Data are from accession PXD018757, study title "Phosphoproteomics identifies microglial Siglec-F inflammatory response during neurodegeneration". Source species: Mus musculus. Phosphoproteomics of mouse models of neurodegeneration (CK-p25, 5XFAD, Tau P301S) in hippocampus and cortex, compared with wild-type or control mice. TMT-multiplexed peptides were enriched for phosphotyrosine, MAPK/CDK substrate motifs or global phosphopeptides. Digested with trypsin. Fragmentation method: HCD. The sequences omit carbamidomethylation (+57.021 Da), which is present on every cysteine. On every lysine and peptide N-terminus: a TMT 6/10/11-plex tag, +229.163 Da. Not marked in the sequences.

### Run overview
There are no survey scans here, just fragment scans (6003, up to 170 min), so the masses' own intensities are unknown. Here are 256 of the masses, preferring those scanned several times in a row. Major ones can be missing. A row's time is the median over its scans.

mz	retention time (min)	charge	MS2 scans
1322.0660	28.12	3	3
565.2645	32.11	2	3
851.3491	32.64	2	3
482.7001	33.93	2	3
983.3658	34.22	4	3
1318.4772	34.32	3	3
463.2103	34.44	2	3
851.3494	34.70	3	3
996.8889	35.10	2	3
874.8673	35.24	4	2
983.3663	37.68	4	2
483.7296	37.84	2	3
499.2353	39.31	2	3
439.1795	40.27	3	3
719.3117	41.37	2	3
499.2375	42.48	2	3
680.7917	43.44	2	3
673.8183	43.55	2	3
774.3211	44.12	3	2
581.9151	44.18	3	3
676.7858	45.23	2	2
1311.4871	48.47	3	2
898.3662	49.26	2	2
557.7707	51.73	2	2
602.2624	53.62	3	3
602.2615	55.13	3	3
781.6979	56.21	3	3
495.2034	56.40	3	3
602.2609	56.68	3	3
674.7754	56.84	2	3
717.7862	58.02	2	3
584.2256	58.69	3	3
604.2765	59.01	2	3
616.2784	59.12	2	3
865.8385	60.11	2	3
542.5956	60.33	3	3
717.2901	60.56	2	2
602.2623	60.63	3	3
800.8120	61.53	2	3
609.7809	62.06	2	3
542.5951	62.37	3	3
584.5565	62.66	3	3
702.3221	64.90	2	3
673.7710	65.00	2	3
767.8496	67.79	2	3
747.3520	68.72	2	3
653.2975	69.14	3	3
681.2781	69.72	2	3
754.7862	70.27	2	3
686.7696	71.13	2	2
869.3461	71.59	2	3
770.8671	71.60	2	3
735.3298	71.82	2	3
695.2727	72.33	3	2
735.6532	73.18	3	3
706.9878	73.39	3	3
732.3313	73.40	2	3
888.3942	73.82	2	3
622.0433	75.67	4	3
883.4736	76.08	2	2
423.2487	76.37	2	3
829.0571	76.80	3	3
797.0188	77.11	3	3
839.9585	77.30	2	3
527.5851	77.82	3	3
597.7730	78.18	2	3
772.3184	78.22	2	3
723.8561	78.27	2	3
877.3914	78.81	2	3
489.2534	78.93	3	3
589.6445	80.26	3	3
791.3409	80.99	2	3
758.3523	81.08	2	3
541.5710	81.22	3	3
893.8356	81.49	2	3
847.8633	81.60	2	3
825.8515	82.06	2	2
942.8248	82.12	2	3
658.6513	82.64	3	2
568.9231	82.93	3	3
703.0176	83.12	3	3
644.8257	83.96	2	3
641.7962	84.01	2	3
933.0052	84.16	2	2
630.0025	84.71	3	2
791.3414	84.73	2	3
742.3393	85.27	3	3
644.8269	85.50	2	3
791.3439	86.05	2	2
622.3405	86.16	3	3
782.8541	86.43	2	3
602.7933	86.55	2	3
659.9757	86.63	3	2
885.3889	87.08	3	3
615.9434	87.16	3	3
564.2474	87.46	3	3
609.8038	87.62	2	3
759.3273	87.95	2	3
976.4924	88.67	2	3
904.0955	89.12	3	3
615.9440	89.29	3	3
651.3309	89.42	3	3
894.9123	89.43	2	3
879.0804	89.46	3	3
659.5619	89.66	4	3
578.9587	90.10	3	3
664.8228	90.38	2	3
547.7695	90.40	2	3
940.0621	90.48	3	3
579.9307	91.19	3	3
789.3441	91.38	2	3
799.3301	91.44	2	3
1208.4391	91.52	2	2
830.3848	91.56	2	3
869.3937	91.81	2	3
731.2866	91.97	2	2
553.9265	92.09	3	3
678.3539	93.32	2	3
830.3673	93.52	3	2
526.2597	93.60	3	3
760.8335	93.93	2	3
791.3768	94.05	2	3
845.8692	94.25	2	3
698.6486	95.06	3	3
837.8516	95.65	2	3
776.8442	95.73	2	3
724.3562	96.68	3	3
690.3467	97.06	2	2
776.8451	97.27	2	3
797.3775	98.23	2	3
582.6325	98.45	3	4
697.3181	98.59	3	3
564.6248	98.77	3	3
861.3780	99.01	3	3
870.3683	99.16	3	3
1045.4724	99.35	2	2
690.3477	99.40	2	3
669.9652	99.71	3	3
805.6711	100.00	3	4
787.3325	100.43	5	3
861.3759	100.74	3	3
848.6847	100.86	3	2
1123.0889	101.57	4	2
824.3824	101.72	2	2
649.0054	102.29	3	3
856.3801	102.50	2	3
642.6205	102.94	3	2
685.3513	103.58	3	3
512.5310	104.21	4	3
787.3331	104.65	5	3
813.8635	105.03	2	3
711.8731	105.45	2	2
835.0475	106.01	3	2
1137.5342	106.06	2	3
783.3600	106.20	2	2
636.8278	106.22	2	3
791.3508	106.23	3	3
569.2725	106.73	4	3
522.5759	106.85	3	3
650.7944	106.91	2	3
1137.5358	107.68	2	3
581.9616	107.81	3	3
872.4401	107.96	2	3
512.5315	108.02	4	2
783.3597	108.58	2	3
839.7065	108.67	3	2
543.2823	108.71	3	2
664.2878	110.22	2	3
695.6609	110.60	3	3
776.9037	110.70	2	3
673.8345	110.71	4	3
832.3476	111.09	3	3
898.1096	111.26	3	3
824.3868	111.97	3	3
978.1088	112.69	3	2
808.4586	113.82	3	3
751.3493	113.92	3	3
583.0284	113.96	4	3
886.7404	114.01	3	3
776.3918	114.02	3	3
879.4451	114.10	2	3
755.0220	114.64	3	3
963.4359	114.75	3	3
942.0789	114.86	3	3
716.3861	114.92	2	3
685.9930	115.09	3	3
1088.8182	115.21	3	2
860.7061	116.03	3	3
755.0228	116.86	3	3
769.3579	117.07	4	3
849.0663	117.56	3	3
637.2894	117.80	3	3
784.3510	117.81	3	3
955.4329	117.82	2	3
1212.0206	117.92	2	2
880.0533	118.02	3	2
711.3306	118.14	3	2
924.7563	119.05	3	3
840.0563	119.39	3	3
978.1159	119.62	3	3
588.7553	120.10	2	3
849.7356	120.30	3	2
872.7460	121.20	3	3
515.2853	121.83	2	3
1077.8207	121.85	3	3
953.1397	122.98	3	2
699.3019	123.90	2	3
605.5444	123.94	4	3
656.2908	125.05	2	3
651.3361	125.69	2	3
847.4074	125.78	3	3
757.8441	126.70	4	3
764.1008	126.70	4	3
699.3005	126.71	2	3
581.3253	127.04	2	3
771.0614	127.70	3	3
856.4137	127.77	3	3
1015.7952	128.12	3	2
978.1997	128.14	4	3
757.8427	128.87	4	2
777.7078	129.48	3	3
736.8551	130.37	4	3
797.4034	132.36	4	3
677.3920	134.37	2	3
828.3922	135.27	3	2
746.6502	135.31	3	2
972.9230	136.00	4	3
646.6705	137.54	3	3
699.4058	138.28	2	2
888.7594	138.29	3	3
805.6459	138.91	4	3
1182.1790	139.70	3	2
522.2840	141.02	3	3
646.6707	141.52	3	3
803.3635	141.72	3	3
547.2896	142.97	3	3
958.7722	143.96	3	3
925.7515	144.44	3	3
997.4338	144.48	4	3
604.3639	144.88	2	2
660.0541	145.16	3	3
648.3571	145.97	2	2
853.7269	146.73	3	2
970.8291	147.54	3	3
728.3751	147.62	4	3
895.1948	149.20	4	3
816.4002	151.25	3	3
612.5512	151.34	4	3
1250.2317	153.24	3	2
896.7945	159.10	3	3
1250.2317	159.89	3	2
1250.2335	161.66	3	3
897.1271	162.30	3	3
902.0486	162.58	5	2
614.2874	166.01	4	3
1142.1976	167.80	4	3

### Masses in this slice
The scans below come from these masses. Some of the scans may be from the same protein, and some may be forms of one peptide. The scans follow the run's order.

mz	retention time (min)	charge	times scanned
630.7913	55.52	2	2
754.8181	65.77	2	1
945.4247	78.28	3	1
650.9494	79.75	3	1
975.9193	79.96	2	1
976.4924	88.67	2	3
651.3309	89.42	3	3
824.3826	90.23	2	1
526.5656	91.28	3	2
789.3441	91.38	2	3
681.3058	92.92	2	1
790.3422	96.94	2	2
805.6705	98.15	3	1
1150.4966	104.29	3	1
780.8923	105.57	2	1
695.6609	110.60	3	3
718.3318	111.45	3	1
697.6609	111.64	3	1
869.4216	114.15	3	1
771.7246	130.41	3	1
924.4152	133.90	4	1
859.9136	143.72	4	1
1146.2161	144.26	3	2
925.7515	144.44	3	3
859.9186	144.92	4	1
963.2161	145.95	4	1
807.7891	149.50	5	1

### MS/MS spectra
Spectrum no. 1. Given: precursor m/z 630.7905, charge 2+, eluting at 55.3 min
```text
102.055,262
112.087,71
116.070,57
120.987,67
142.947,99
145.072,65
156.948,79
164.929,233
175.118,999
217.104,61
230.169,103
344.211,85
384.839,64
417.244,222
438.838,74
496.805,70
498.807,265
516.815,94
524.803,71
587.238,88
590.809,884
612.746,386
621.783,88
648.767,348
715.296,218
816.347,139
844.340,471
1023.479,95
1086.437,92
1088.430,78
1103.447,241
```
Peptide call: NY[Phospho]QELER
Chance of being right: 98%
Runners-up: none
Assignments:
- y1+, 175.118
- y3+, 417.244
- b1+, 344.211
- b2+, 587.238
- b3+, 715.296
- b4+, 844.340
- a4+, 816.347
- precursor-H2O++, 621.783
- immonium E, 102.055
- immonium R-NH3, 112.087
- intact tag, 230.169

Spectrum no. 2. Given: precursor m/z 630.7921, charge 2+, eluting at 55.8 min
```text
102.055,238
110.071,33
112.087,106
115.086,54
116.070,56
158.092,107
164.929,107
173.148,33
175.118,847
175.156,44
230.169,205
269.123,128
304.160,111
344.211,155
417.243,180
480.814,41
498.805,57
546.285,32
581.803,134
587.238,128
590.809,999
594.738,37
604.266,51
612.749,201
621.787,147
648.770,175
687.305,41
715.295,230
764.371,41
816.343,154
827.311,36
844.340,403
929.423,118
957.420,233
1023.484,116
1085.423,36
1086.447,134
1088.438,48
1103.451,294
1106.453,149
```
The same precursor as scan 1. Shared peaks include that scan's b1+, b2+, b3+, b4+, y1+ and y3+.
Peptide call: NY[Phospho]QELER
Chance of being right: 99%
Runners-up: none
Assignments:
- y1+, 175.118
- y2+, 304.160
- y3+, 417.243
- y4+, 546.285
- b1+, 344.211
- b2+, 587.238
- b3+, 715.295
- b4+, 844.340
- b5+, 957.420
- y1-NH3+, 158.092
- b4-NH3+, 827.311
- a3+, 687.305
- a4+, 816.343
- a5+, 929.423
- precursor-H3PO4++, 581.803
- precursor-H2O++, 621.787
- immonium E, 102.055
- immonium R-NH3, 112.087
- intact tag, 230.169

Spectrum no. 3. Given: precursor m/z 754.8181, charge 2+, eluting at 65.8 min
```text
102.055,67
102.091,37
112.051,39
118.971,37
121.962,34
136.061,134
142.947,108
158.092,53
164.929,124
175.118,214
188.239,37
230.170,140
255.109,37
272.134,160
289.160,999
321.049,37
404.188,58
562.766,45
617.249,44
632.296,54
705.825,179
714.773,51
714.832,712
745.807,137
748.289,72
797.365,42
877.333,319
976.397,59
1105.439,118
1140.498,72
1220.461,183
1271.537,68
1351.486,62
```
Peptide call: GSY[Phospho]MEVEDNR
Chance of being right: 99%
Runners-up: none
Assignments:
- y1+, 175.118
- y2+, 289.160
- y3+, 404.188
- y5+, 632.296
- b3+, 617.249
- b4+, 748.289
- b5+, 877.333
- b6+, 976.397
- b7+, 1105.439
- b8+, 1220.461
- y1-NH3+, 158.092
- y2-NH3+, 272.134
- precursor-H3PO4++, 705.825
- precursor-H2O++, 745.807
- immonium E, 102.055
- intact tag, 230.170

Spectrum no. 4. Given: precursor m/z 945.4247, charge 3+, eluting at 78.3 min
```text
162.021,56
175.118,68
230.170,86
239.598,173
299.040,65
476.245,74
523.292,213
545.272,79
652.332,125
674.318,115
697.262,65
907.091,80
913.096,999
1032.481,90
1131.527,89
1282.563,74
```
Peptide call: EGEEPTVY[Phospho]SDDEEPKDETAR
Chance of being right: 65%
Runners-up: EGEEPTVYS[Phospho]DDEEPKDETAR 15%; EGEEPT[Phospho]VYSDDEEPKDETAR 15%
Assignments (first sequence):
- y1+, 175.118
- y4+, 476.245
- y7++, 523.292
- y9++, 652.332
- b3+, 545.272
- b4+, 674.318
- intact tag, 230.170

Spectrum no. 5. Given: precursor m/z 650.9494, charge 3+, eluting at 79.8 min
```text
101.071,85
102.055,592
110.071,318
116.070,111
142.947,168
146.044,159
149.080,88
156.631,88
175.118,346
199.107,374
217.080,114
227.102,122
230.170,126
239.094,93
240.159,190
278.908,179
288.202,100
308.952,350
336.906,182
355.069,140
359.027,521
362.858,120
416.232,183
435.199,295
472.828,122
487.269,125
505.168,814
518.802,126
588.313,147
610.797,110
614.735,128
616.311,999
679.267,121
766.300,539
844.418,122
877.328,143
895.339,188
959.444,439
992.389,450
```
Peptide call: ADAELDDPESEDMER
Chance of being right: 99%
Runners-up: none
Assignments:
- y1+, 175.118
- y3+, 435.199
- y5+, 679.267
- y6+, 766.300
- y7+, 895.339
- y8+, 992.389
- b2+, 416.232
- b3+, 487.269
- b4+, 616.311
- b6+, 844.418
- b7+, 959.444
- y7-H2O+, 877.328
- a4+, 588.313
- int. PE-CO, 199.107
- int. ES, 217.080
- int. PE, 227.102
- immonium E, 102.055
- intact tag, 230.170

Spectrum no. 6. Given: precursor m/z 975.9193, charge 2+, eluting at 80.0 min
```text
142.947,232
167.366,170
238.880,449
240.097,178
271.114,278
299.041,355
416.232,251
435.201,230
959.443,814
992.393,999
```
Same neutral mass as scan 5, in a different charge state and at about the same time. Recurring here: that scan's b2+, b7+, y3+ and y8+.
Peptide call: ADAELDDPESEDMER
Chance of being right: 60%
Runners-up: none
Assignments:
- y3+, 435.201
- y8+, 992.393
- b2+, 416.232
- b7+, 959.443

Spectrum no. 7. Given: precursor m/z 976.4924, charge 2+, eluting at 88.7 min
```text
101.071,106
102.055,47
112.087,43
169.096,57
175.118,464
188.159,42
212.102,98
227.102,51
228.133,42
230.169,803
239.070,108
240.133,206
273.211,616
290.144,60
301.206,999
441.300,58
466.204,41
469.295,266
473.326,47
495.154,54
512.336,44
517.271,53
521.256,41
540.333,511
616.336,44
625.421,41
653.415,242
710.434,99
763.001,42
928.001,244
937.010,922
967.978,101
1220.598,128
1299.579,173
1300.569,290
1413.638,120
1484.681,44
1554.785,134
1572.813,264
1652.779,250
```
Peptide call: APAAIGPY[Phospho]SQAVQVDR
Chance of being right: 90%
Runners-up: APAAIGPYS[Phospho]QAVQVDR 10%
Assignments (first sequence):
- y1+, 175.118
- y2+, 290.144
- y4+, 517.271
- y5+, 616.336
- b1+, 301.206
- b3+, 469.295
- b4+, 540.333
- b5+, 653.415
- b6+, 710.434
- a1+, 273.211
- a3+, 441.300
- a4+, 512.336
- a5+, 625.421
- precursor-NH3++, 967.978
- int. PA, 169.096
- int. VQ, 228.133
- int. PAA, 240.133
- immonium Q, 101.071
- immonium R-NH3, 112.087
- intact tag, 230.169

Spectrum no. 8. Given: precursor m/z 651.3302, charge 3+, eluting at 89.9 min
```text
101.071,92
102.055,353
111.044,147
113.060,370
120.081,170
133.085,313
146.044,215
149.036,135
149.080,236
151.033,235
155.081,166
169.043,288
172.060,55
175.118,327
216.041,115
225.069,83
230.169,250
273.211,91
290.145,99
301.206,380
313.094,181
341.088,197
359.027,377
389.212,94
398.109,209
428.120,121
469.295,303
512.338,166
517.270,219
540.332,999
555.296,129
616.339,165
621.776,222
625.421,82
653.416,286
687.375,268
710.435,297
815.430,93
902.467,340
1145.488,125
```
The same neutral mass as scan 7, in a different charge state. Shared peaks include scan 7's b3+, b4+, b5+, b6+, y1+, y2+, y4+ and y5+.
Peptide call: APAAIGPY[Phospho]SQAVQVDR
Chance of being right: 99%
Runners-up: none
Assignments:
- y1+, 175.118
- y2+, 290.145
- y3+, 389.212
- y4+, 517.270
- y5+, 616.339
- y6+, 687.375
- y7+, 815.430
- y8+, 902.467
- y9+, 1145.488
- y10++, 621.776
- b1+, 301.206
- b3+, 469.295
- b4+, 540.332
- b5+, 653.416
- b6+, 710.435
- a1+, 273.211
- a4+, 512.338
- a5+, 625.421
- int. GP, 155.081
- int. PY[Phospho]-CO, 313.094
- int. PY[Phospho], 341.088
- int. GPY[Phospho], 398.109
- int. PY[Phospho]S, 428.120
- immonium Q, 101.071
- immonium Y(ph), 216.041
- intact tag, 230.169

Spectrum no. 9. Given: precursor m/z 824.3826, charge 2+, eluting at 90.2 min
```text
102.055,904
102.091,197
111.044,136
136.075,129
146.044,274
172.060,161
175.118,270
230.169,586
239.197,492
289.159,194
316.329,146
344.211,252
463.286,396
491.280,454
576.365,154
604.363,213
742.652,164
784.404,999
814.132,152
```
Peptide call: NFITQGPY[Phospho]ENR
Chance of being right: 65%
Runners-up: NFIT[Phospho]QGPYENR 20%
Assignments (first sequence):
- y1+, 175.118
- y2+, 289.159
- b1+, 344.211
- b2+, 491.280
- b3+, 604.363
- a2+, 463.286
- a3+, 576.365
- immonium E, 102.055
- immonium Y, 136.075
- intact tag, 230.169

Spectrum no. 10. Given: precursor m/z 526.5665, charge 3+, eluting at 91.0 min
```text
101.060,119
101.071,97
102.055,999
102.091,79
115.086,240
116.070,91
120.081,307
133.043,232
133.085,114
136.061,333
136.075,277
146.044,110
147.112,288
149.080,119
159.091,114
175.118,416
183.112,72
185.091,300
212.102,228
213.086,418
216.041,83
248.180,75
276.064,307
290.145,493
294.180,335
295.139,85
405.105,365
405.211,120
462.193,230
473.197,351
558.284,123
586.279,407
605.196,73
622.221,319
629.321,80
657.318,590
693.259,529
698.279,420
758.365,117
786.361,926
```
Peptide call: Y[Phospho]LAEVACGDDR
Chance of being right: 99%
Runners-up: none
Assignments:
- y1+, 175.118
- y2+, 290.145
- y4+, 462.193
- y5+, 622.221
- y6+, 693.259
- b1+, 473.197
- b2+, 586.279
- b3+, 657.318
- b4+, 786.361
- y5-NH3+, 605.196
- a2+, 558.284
- a3+, 629.321
- a4+, 758.365
- immonium E, 102.055
- immonium C(cam), 133.043
- immonium Y, 136.075
- immonium Y(ph), 216.041

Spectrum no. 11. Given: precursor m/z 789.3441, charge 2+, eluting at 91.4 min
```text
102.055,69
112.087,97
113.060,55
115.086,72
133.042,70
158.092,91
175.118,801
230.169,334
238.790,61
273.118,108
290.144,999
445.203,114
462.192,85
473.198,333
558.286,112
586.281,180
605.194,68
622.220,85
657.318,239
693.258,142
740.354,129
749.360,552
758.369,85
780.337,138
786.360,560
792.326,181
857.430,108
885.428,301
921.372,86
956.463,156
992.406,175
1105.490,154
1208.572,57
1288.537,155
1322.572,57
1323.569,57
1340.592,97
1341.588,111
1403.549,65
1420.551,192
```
Same neutral mass as scan 10, in a different charge state and at about the same time. The peaks in common include that scan's b2+, b3+, b4+, y1+, y2+, y4+, y5+ and y6+.
Peptide call: Y[Phospho]LAEVACGDDR
Chance of being right: 99%
Runners-up: none
Assignments:
- y1+, 175.118
- y2+, 290.144
- y4+, 462.192
- y5+, 622.220
- y6+, 693.258
- y7+, 792.326
- y8+, 921.372
- y9+, 992.406
- y10+, 1105.490
- b1+, 473.198
- b2+, 586.281
- b3+, 657.318
- b4+, 786.360
- b5+, 885.428
- b6+, 956.463
- b9+, 1288.537
- y1-NH3+, 158.092
- y2-NH3+, 273.118
- y5-NH3+, 605.194
- a1+, 445.203
- a2+, 558.286
- a4+, 758.369
- a5+, 857.430
- precursor-H3PO4++, 740.354
- precursor-H2O++, 780.337
- immonium E, 102.055
- immonium R-NH3, 112.087
- immonium C(cam), 133.042
- intact tag, 230.169

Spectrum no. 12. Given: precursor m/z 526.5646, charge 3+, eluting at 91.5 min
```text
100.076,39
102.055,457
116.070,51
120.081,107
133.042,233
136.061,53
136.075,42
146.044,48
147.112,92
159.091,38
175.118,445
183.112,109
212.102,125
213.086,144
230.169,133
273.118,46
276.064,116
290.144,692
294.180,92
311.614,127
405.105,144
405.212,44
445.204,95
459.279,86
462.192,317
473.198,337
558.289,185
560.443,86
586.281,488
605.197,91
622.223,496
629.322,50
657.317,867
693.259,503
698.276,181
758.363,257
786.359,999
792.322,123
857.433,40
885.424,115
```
The same neutral mass as scan 11, in a different charge state and at about the same time. Recurring here: scan 11's b4+, b5+, y1+, y2+, y4+, y5+, y6+ and y7+.
Peptide call: Y[Phospho]LAEVACGDDR
Chance of being right: 99%
Runners-up: none
Assignments:
- y1+, 175.118
- y2+, 290.144
- y4+, 462.192
- y5+, 622.223
- y5++, 311.614
- y6+, 693.259
- y7+, 792.322
- b1+, 473.198
- b2+, 586.281
- b3+, 657.317
- b4+, 786.359
- b5+, 885.424
- y2-NH3+, 273.118
- y5-NH3+, 605.197
- a1+, 445.204
- a2+, 558.289
- a3+, 629.322
- a4+, 758.363
- a5+, 857.433
- immonium E, 102.055
- immonium C(cam), 133.042
- immonium Y, 136.075
- intact tag, 230.169

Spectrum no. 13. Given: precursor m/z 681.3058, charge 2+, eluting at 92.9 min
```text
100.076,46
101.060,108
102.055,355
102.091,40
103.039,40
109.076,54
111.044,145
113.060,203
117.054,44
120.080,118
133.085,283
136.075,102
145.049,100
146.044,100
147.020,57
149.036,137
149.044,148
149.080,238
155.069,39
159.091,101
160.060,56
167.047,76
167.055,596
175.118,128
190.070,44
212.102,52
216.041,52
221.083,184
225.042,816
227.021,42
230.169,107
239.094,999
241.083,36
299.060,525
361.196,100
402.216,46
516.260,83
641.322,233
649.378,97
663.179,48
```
Peptide call: GDNIY[Phospho]EWR
Chance of being right: 90%
Runners-up: none
Assignments:
- y1+, 175.118
- y2+, 361.196
- b2+, 402.216
- b3+, 516.260
- immonium E, 102.055
- immonium Y, 136.075
- immonium W, 159.091
- immonium Y(ph), 216.041
- intact tag, 230.169

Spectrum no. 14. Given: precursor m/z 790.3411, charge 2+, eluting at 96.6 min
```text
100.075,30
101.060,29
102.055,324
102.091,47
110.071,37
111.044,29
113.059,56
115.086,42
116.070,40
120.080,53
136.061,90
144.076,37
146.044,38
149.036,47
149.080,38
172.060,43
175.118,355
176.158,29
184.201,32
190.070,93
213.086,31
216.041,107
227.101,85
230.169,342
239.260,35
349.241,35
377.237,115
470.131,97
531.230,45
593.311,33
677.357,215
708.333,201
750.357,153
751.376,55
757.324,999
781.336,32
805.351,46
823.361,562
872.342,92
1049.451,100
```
Peptide call: FSEDDPEY[Phospho]LR
Chance of being right: 99%
Runners-up: none
Assignments:
- y1+, 175.118
- y3+, 531.230
- y5+, 757.324
- y6+, 872.342
- b1+, 377.237
- b3+, 593.311
- b4+, 708.333
- b5+, 823.361
- b7+, 1049.451
- b5-H2O+, 805.351
- a1+, 349.241
- precursor-H2O++, 781.336
- int. DP, 213.086
- int. PE, 227.101
- int. PEY[Phospho], 470.131
- immonium E, 102.055
- immonium F, 120.080
- immonium Y(ph), 216.041
- intact tag, 230.169

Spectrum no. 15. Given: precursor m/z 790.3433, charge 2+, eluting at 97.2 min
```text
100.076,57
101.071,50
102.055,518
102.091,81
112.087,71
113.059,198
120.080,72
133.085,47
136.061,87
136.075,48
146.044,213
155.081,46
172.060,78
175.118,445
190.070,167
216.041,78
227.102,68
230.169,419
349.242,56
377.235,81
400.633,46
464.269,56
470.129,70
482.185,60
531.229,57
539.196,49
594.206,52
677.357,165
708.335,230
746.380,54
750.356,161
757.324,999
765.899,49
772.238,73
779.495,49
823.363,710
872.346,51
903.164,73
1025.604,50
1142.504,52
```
Same precursor as scan 14. Shared peaks include that scan's b1+, b4+, b5+, y1+, y3+, y5+ and y6+.
Peptide call: FSEDDPEY[Phospho]LR
Chance of being right: 99%
Runners-up: none
Assignments:
- y1+, 175.118
- y3+, 531.229
- y5+, 757.324
- y6+, 872.346
- b1+, 377.235
- b2+, 464.269
- b4+, 708.335
- b5+, 823.363
- a1+, 349.242
- int. PE, 227.102
- int. PEY[Phospho], 470.129
- immonium E, 102.055
- immonium R-NH3, 112.087
- immonium F, 120.080
- immonium Y, 136.075
- immonium Y(ph), 216.041
- intact tag, 230.169

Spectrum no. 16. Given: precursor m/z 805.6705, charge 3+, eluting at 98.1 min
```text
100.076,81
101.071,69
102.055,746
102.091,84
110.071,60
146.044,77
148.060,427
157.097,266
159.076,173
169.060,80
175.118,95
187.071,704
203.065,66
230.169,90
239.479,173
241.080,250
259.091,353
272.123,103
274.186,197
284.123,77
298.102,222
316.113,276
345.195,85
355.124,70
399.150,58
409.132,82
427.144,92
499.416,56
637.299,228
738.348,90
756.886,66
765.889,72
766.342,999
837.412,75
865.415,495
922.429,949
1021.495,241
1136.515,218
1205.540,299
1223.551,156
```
Peptide call: DYEEVGVDSVEGEGEEEGEE
Chance of being right: 90%
Runners-up: none
Assignments:
- y1+, 148.060
- b1+, 345.195
- b3+, 637.299
- b4+, 766.342
- b5+, 865.415
- b6+, 922.429
- b7+, 1021.495
- b8+, 1136.515
- b9+, 1223.551
- y2-H2O+, 259.091
- y3-H2O+, 316.113
- b9-H2O+, 1205.540
- a4+, 738.348
- a5+, 837.412
- int. VG, 157.097
- int. EG-CO, 159.076
- int. EG-H2O, 169.060
- int. EG, 187.071
- int. DS, 203.065
- int. GVD, 272.123
- immonium E, 102.055
- intact tag, 230.169

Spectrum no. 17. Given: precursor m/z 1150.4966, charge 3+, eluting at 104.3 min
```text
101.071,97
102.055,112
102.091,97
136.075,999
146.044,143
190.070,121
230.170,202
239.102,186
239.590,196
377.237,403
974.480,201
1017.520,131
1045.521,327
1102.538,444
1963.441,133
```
Peptide call: FPSGNQGGAGPSQGSGGGTGGSVYTEDNDDDLYG
Chance of being right: 60%
Runners-up: none
Assignments:
- y2+, 239.102
- b1+, 377.237
- b8+, 974.480
- b9+, 1045.521
- b10+, 1102.538
- a9+, 1017.520
- immonium Q, 101.071
- immonium E, 102.055
- immonium Y, 136.075
- intact tag, 230.170

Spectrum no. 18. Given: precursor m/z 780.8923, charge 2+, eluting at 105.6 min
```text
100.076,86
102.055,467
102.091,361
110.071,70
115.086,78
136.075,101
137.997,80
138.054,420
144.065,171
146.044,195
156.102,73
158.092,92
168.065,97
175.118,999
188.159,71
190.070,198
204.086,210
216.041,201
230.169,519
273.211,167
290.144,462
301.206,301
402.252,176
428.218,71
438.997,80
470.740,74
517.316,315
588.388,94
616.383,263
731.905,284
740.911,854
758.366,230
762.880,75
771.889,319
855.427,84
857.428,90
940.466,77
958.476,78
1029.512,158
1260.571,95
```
Peptide call: ATLY[Phospho]VTAIEDR
Chance of being right: 99%
Runners-up: none
Assignments:
- y1+, 175.118
- y2+, 290.144
- y10+, 1260.571
- b1+, 301.206
- b2+, 402.252
- b4+, 758.366
- b5+, 857.428
- b6+, 958.476
- b7+, 1029.512
- y1-NH3+, 158.092
- b6-H2O+, 940.466
- a1+, 273.211
- precursor-H3PO4++, 731.905
- precursor-H2O++, 771.889
- immonium E, 102.055
- immonium Y, 136.075
- immonium Y(ph), 216.041
- intact tag, 230.169

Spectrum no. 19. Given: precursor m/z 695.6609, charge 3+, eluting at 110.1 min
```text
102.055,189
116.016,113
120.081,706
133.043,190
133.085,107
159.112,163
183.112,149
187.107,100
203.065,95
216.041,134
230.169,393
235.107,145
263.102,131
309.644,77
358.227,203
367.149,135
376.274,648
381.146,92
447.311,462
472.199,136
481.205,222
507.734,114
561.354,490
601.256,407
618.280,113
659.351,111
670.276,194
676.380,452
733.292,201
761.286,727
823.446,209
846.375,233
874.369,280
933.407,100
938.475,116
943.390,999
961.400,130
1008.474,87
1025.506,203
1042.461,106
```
Peptide call: GAY[Phospho]CLSVSDFDNAK
Chance of being right: 99%
Runners-up: none
Assignments:
- y1+, 376.274
- y2+, 447.311
- y3+, 561.354
- y4+, 676.380
- y5+, 823.446
- y6+, 938.475
- y7+, 1025.506
- b2+, 358.227
- b3+, 601.256
- b4+, 761.286
- b5+, 874.369
- b6+, 961.400
- y4-NH3+, 659.351
- y7-NH3+, 1008.474
- b6-H2O+, 943.390
- b7-H2O+, 1042.461
- a4+, 733.292
- a5+, 846.375
- a6+, 933.407
- int. SV-CO, 159.112
- int. SV, 187.107
- int. SD, 203.065
- int. DF-CO, 235.107
- int. DF, 263.102
- immonium F, 120.081
- immonium C(cam), 133.043
- immonium Y(ph), 216.041
- intact tag, 230.169

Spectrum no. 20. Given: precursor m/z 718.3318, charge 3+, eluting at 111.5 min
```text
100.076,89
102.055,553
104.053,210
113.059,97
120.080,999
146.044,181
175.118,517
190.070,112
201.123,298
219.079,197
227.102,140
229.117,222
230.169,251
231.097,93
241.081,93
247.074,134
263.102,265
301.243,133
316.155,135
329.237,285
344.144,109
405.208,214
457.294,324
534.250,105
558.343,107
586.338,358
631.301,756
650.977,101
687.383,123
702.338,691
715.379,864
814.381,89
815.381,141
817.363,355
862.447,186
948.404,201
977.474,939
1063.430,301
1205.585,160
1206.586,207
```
Peptide call: VQEEFDIDMDAPETER
Chance of being right: 99%
Runners-up: none
Assignments:
- y1+, 175.118
- y3+, 405.208
- y4+, 534.250
- y5+, 631.301
- y5++, 316.155
- y6+, 702.338
- y7+, 817.363
- y8+, 948.404
- y9+, 1063.430
- b1+, 329.237
- b2+, 457.294
- b3+, 586.338
- b4+, 715.379
- b5+, 862.447
- b6+, 977.474
- b8+, 1205.585
- a1+, 301.243
- a3+, 558.343
- a4+, 687.383
- int. DI-CO, 201.123
- int. DM-CO, 219.079
- int. PE, 227.102
- int. DI, 229.117
- int. ET, 231.097
- int. DM, 247.074
- int. FD, 263.102
- int. DID, 344.144
- immonium E, 102.055
- immonium M, 104.053
- immonium F, 120.080
- intact tag, 230.169
- b8+ 13C, 1206.586

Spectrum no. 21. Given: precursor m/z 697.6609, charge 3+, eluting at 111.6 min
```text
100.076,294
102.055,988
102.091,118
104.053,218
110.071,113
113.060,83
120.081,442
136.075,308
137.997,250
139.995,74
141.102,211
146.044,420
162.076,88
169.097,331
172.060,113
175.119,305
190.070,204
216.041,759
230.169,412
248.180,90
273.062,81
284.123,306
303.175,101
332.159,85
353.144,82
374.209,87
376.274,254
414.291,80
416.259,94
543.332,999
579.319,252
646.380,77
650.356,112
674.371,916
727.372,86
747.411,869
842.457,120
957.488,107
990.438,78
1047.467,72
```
Peptide call: LAEMPADSGY[Phospho]PAYLGAR
Chance of being right: 98%
Runners-up: none
Assignments:
- y1+, 175.119
- y3+, 303.175
- y4+, 416.259
- y5+, 579.319
- y6+, 650.356
- y7+, 747.411
- y7++, 374.209
- y8+, 990.438
- y9+, 1047.467
- b2+, 414.291
- b3+, 543.332
- b4+, 674.371
- b6+, 842.457
- b7+, 957.488
- a4+, 646.380
- int. PA-CO, 141.102
- int. PA, 169.097
- int. PAD, 284.123
- int. PAY, 332.159
- immonium E, 102.055
- immonium M, 104.053
- immonium Y, 136.075
- immonium Y(ph), 216.041
- intact tag, 230.169

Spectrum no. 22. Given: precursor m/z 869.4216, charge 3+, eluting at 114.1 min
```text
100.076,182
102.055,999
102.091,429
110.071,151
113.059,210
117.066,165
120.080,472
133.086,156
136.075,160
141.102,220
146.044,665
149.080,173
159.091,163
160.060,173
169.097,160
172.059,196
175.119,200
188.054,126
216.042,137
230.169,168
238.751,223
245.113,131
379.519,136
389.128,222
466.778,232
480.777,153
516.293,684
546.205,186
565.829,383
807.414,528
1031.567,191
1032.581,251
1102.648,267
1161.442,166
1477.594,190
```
Peptide call: QRPYSVAVPAFSQGLDDY[Phospho]GAR
Chance of being right: 90%
Runners-up: none
Assignments:
- y1+, 175.119
- y4+, 546.205
- y10+, 1161.442
- b6++, 480.777
- b7+, 1031.567
- b7++, 516.293
- b8++, 565.829
- immonium F, 120.080
- immonium Y, 136.075
- immonium Y(ph), 216.042
- intact tag, 230.169

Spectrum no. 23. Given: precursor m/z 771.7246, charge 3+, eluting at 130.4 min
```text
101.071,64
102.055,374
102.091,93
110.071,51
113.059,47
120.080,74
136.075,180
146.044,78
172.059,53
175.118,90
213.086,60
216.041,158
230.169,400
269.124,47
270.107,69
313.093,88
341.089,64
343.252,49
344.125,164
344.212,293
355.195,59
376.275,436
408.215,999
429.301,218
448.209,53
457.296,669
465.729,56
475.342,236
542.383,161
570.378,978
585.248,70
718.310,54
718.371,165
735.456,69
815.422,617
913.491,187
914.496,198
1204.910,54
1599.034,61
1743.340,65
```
Peptide call: NLVPM[Oxidation]DPNGLSDPY[Phospho]VK
Chance of being right: 90%
Runners-up: none
Assignments:
- y1+, 376.275
- y2+, 475.342
- y3+, 718.371
- y4+, 815.422
- y4++, 408.215
- y5++, 465.729
- b1+, 344.212
- b2+, 457.296
- a2+, 429.301
- int. DP, 213.086
- int. PNG, 269.124
- int. PY[Phospho]-CO, 313.093
- int. PY[Phospho], 341.089
- immonium Y, 136.075
- immonium Y(ph), 216.041
- intact tag, 230.169

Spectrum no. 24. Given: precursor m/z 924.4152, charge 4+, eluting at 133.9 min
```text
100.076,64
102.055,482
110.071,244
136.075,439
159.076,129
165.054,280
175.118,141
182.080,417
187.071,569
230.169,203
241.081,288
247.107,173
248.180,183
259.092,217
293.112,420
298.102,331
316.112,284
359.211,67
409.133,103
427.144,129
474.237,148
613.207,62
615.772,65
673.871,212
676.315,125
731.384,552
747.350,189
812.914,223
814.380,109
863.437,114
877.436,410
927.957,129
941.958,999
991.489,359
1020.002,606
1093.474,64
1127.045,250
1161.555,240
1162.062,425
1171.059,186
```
Peptide call: EDMAALEKDYEEVGVDSVEGEGEEEGEEY
Chance of being right: 90%
Runners-up: none
Assignments:
- y1+, 182.080
- b1+, 359.211
- b2+, 474.237
- b4+, 676.315
- b5+, 747.350
- b8++, 673.871
- b9++, 731.384
- b10++, 812.914
- b11++, 877.436
- b12++, 941.958
- b13++, 991.489
- b14++, 1020.002
- b16++, 1127.045
- y2-H2O+, 293.112
- b17-H2O++, 1161.555
- int. EG-CO, 159.076
- int. EG, 187.071
- int. EE-H2O, 241.081
- int. EE, 259.092
- int. EGE-H2O, 298.102
- int. EGE, 316.112
- immonium E, 102.055
- immonium Y, 136.075
- intact tag, 230.169
- b17-H2O++ 13C, 1162.062

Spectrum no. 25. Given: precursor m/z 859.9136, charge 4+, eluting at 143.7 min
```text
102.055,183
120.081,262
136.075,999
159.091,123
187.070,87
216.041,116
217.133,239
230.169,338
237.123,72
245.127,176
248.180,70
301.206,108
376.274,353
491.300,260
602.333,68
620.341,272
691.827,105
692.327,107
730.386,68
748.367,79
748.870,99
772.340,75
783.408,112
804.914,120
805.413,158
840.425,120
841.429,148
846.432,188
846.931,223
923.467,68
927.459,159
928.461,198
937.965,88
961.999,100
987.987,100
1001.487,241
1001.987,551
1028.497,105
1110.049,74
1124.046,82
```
Peptide call: AIY[Phospho]DIERPDLITYEPFYTSGYEDK
Chance of being right: 90%
Runners-up: none
Assignments:
- y1+, 376.274
- y2+, 491.300
- y3+, 620.341
- y4+, 783.408
- y5+, 840.425
- y6+, 927.459
- y7+, 1028.497
- b1+, 301.206
- b4+, 772.340
- b9++, 691.827
- b10++, 748.367
- b11++, 804.914
- b14++, 1001.487
- y3-H2O+, 602.333
- b12-H2O++, 846.432
- b12-NH3++, 846.931
- b13-NH3++, 928.461
- int. PF-CO, 217.133
- int. PF, 245.127
- immonium E, 102.055
- immonium F, 120.081
- immonium Y, 136.075
- immonium Y(ph), 216.041
- intact tag, 230.169
- b9++ 13C, 692.327
- b10++ 13C, 748.870
- b11++ 13C, 805.413
- b14++ 13C, 1001.987

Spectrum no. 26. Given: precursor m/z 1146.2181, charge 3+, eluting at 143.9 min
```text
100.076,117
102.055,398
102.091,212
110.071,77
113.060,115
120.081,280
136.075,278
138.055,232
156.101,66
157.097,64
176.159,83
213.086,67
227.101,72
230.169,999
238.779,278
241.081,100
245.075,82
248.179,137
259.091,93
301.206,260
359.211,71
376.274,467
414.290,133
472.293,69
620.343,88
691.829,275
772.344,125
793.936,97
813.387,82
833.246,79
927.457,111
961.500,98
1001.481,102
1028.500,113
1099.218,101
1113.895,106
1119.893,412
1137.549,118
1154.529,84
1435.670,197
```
Same neutral mass as scan 25, in a different charge state and at about the same time. The peaks in common include scan 25's b1+, b4+, b9++, b14++, y1+, y3+, y6+ and y7+.
Peptide call: AIY[Phospho]DIERPDLITYEPFYTSGYEDK
Chance of being right: 90%
Runners-up: none
Assignments:
- y1+, 376.274
- y3+, 620.343
- y6+, 927.457
- y7+, 1028.500
- b1+, 301.206
- b2+, 414.290
- b4+, 772.344
- b9++, 691.829
- b14++, 1001.481
- immonium E, 102.055
- immonium F, 120.081
- immonium Y, 136.075
- intact tag, 230.169

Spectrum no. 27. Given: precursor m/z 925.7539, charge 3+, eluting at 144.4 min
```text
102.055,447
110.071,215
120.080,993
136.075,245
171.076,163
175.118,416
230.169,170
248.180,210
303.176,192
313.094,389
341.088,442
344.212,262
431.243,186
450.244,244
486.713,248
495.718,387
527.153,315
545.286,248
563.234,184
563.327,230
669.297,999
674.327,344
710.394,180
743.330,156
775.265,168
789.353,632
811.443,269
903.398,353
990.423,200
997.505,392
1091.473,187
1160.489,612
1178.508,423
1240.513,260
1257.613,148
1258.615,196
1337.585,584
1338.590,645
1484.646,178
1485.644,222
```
Peptide call: NSNEDNSTSIFPY[Phospho]GETFLFQR
Chance of being right: 99%
Runners-up: none
Assignments:
- y1+, 175.118
- y2+, 303.176
- y3+, 450.244
- y4+, 563.327
- y5+, 710.394
- y6+, 811.443
- y8+, 997.505
- y10+, 1337.585
- y10++, 669.297
- y11+, 1484.646
- b1+, 344.212
- b2+, 431.243
- b3+, 545.286
- b4+, 674.327
- b5+, 789.353
- b6+, 903.398
- b7+, 990.423
- b8+, 1091.473
- b9+, 1178.508
- b9-H2O+, 1160.489
- int. PY[Phospho]-CO, 313.094
- int. PY[Phospho], 341.088
- int. PY[Phospho]GE, 527.153
- int. PY[Phospho]GETF, 775.265
- immonium E, 102.055
- immonium F, 120.080
- immonium Y, 136.075
- intact tag, 230.169
- y10+ 13C, 1338.590
- y11+ 13C, 1485.644

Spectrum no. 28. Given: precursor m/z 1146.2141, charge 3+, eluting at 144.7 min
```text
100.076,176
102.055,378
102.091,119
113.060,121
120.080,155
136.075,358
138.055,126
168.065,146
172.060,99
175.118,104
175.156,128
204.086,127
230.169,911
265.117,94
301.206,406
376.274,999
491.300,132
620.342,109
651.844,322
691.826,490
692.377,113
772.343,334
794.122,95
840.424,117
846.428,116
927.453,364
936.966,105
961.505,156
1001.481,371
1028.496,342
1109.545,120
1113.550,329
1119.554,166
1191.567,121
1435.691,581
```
The same neutral mass as scan 25, in a different charge state. Recurring here: scan 25's b9++, b14++, y1+, y2+, y3+, y5+, y6+ and y7+.
Peptide call: AIY[Phospho]DIERPDLITYEPFYTSGYEDK
Chance of being right: 85%
Runners-up: none
Assignments:
- y1+, 376.274
- y2+, 491.300
- y3+, 620.342
- y5+, 840.424
- y6+, 927.453
- y7+, 1028.496
- y8+, 1191.567
- y10+, 1435.691
- b1+, 301.206
- b4+, 772.343
- b9++, 691.826
- b13++, 936.966
- b14++, 1001.481
- b12-H2O++, 846.428
- int. TY, 265.117
- immonium E, 102.055
- immonium F, 120.080
- immonium Y, 136.075
- intact tag, 230.169

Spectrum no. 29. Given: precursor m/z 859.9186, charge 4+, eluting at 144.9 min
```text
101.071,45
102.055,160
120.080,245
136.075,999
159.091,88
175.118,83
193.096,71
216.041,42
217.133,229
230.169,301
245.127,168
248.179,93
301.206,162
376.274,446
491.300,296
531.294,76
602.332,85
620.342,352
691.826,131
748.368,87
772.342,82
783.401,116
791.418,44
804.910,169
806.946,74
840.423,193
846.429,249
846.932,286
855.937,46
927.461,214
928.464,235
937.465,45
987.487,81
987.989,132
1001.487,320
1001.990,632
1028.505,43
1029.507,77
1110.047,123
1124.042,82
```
Same neutral mass as scan 26, at another charge. The peaks in common include scan 26's b1+, b4+, b9++, b14++, y1+, y3+, y6+ and y7+.
Peptide call: AIY[Phospho]DIERPDLITYEPFYTSGYEDK
Chance of being right: 99%
Runners-up: none
Assignments:
- y1+, 376.274
- y2+, 491.300
- y3+, 620.342
- y4+, 783.401
- y5+, 840.423
- y6+, 927.461
- y7+, 1028.505
- b1+, 301.206
- b4+, 772.342
- b9++, 691.826
- b10++, 748.368
- b11++, 804.910
- b14++, 1001.487
- y3-H2O+, 602.332
- b12-H2O++, 846.429
- b12-NH3++, 846.932
- int. PF-CO, 217.133
- int. PF, 245.127
- immonium E, 102.055
- immonium F, 120.080
- immonium Y, 136.075
- immonium Y(ph), 216.041
- intact tag, 230.169
- y6+ 13C, 928.464
- b14++ 13C, 1001.990

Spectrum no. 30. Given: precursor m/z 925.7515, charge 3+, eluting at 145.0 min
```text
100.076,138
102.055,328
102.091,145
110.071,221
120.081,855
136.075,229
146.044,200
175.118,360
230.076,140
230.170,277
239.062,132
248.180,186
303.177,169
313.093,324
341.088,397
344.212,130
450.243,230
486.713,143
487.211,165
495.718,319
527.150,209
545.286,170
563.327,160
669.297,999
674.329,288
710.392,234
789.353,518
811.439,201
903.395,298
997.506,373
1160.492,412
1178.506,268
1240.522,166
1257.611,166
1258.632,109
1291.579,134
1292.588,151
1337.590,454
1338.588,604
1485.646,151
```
The same precursor as scan 27. The peaks in common include that scan's y2+, y3+, y4+, y5+, y6+, y8+, y10+ and y10++.
Peptide call: NSNEDNSTSIFPY[Phospho]GETFLFQR
Chance of being right: 99%
Runners-up: none
Assignments:
- y1+, 175.118
- y2+, 303.177
- y3+, 450.243
- y4+, 563.327
- y5+, 710.392
- y6+, 811.439
- y8+, 997.506
- y9+, 1240.522
- y10+, 1337.590
- y10++, 669.297
- b1+, 344.212
- b3+, 545.286
- b4+, 674.329
- b5+, 789.353
- b6+, 903.395
- b9+, 1178.506
- b10+, 1291.579
- b9-H2O+, 1160.492
- int. DN, 230.076
- int. PY[Phospho]-CO, 313.093
- int. PY[Phospho], 341.088
- int. PY[Phospho]GE, 527.150
- immonium E, 102.055
- immonium F, 120.081
- immonium Y, 136.075
- intact tag, 230.170
- b10+ 13C, 1292.588
- y10+ 13C, 1338.588

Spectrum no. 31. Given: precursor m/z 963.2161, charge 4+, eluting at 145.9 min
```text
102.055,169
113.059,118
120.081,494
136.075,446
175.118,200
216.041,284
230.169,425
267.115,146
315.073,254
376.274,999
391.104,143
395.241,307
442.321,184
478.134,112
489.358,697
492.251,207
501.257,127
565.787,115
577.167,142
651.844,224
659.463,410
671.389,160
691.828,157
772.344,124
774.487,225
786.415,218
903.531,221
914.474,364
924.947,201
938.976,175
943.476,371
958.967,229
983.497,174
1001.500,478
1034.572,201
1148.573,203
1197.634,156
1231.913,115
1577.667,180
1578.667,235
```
Peptide call: AIY[Phospho]DIERPDLITYEPFYTSGYEDKQER
Chance of being right: 60%
Runners-up: none
Assignments:
- y1+, 175.118
- y4++, 395.241
- y13++, 924.947
- b4+, 772.344
- b9++, 691.828
- precursor-NH3++++, 958.967
- immonium E, 102.055
- immonium F, 120.081
- immonium Y, 136.075
- immonium Y(ph), 216.041
- intact tag, 230.169

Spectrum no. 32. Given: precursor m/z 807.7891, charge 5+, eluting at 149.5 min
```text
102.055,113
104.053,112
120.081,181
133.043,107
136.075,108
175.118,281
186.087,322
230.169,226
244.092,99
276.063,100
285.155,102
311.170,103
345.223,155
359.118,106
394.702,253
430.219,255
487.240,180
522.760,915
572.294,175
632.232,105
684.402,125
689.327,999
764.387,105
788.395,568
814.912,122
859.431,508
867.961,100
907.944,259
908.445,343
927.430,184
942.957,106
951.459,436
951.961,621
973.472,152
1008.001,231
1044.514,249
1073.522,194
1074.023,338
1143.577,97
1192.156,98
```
Peptide call: AEGSDVANAVLDGADCIMLSGETAKGDY[Phospho]PLEAVR via the M+2 peak
Chance of being right: 90%
Runners-up: none
Assignments:
- y1+, 175.118
- y3+, 345.223
- y6+, 684.402
- y7+, 927.430
- y11++, 764.387
- y12++, 814.912
- y14++, 907.944
- y15++, 951.459
- y16++, 1008.001
- y17++, 1073.522
- b5+, 689.327
- b6+, 788.395
- b7+, 859.431
- b8+, 973.472
- b9+, 1044.514
- b10+, 1143.577
- int. AN, 186.087
- int. DGA, 244.092
- int. DC, 276.063
- int. VAN, 285.155
- int. DGAD, 359.118
- immonium E, 102.055
- immonium M, 104.053
- immonium C(cam), 133.043
- immonium Y, 136.075
- intact tag, 230.169
- y14++ 13C, 908.445
- y15++ 13C, 951.961
- y17++ 13C, 1074.023

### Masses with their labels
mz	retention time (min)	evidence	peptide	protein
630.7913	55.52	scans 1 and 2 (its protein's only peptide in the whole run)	NY[Phospho]QELER	Selenom (rests on one peptide)
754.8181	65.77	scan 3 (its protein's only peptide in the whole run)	GSY[Phospho]MEVEDNR	Aqp4 (rests on one peptide)
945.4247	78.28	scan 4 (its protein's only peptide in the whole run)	EGEEPTVY[Phospho]SDDEEPKDETAR (site uncertain)	Pgrmc1 (rests on one peptide)
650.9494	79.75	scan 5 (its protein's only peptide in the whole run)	ADAELDDPESEDMER	Cacna2d2 (rests on one peptide)
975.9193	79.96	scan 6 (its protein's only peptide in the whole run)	ADAELDDPESEDMER (uncertain)	Cacna2d2, if the peptide is right (rests on one peptide)
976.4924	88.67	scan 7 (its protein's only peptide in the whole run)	APAAIGPY[Phospho]SQAVQVDR (site uncertain)	Rida (rests on one peptide)
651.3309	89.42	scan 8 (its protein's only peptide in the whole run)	APAAIGPY[Phospho]SQAVQVDR	Rida (rests on one peptide)
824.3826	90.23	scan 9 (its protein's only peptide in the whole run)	NFITQGPY[Phospho]ENR (site uncertain)	Atp6v1b2 (or a close relative) (rests on one peptide)
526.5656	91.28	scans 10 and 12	Y[Phospho]LAEVACGDDR	Ywhaq
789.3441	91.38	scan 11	Y[Phospho]LAEVACGDDR	Ywhaq
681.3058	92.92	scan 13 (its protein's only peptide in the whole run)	GDNIY[Phospho]EWR	Ube2e1 (or a close relative) (rests on one peptide)
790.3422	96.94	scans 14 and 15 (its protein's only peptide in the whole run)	FSEDDPEY[Phospho]LR	Add2 (rests on one peptide)
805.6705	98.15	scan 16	DYEEVGVDSVEGEGEEEGEE	Tuba1a (or a close relative)
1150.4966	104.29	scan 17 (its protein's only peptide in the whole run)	FPSGNQGGAGPSQGSGGGTGGSVYTEDNDDDLYG (uncertain)	Vcp, if the peptide is right (rests on one peptide)
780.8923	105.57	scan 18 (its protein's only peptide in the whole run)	ATLY[Phospho]VTAIEDR	Prmt1 (rests on one peptide)
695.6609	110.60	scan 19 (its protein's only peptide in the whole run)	GAY[Phospho]CLSVSDFDNAK	Src (rests on one peptide)
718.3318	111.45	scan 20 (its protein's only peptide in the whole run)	VQEEFDIDMDAPETER	Pcp4 (rests on one peptide)
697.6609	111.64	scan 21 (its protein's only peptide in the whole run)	LAEMPADSGY[Phospho]PAYLGAR	Atp6v1a (rests on one peptide)
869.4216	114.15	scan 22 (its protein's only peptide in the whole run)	QRPYSVAVPAFSQGLDDY[Phospho]GAR	Baiap2 (rests on one peptide)
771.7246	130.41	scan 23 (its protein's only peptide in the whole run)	NLVPM[Oxidation]DPNGLSDPY[Phospho]VK	Prkcb (rests on one peptide)
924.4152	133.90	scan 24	EDMAALEKDYEEVGVDSVEGEGEEEGEEY	Tuba1a (or a close relative)
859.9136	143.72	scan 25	AIY[Phospho]DIERPDLITYEPFYTSGYEDK	Ablim1
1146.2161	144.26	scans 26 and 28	AIY[Phospho]DIERPDLITYEPFYTSGYEDK	Ablim1
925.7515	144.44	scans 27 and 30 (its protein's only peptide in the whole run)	NSNEDNSTSIFPY[Phospho]GETFLFQR	Arap2 (rests on one peptide)
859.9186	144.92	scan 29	AIY[Phospho]DIERPDLITYEPFYTSGYEDK	Ablim1
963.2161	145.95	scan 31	AIY[Phospho]DIERPDLITYEPFYTSGYEDKQER (uncertain)	Ablim1, if the peptide is right
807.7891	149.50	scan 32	AEGSDVANAVLDGADCIMLSGETAKGDY[Phospho]PLEAVR via the M+2 peak	Pkm

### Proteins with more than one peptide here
- Scans 16 and 24: 2 peptides of Tubulin alpha-1A chain (Tuba1a, P68369). These scans cover residues 423-451 of its 451 residues. Each could also come from a close relative.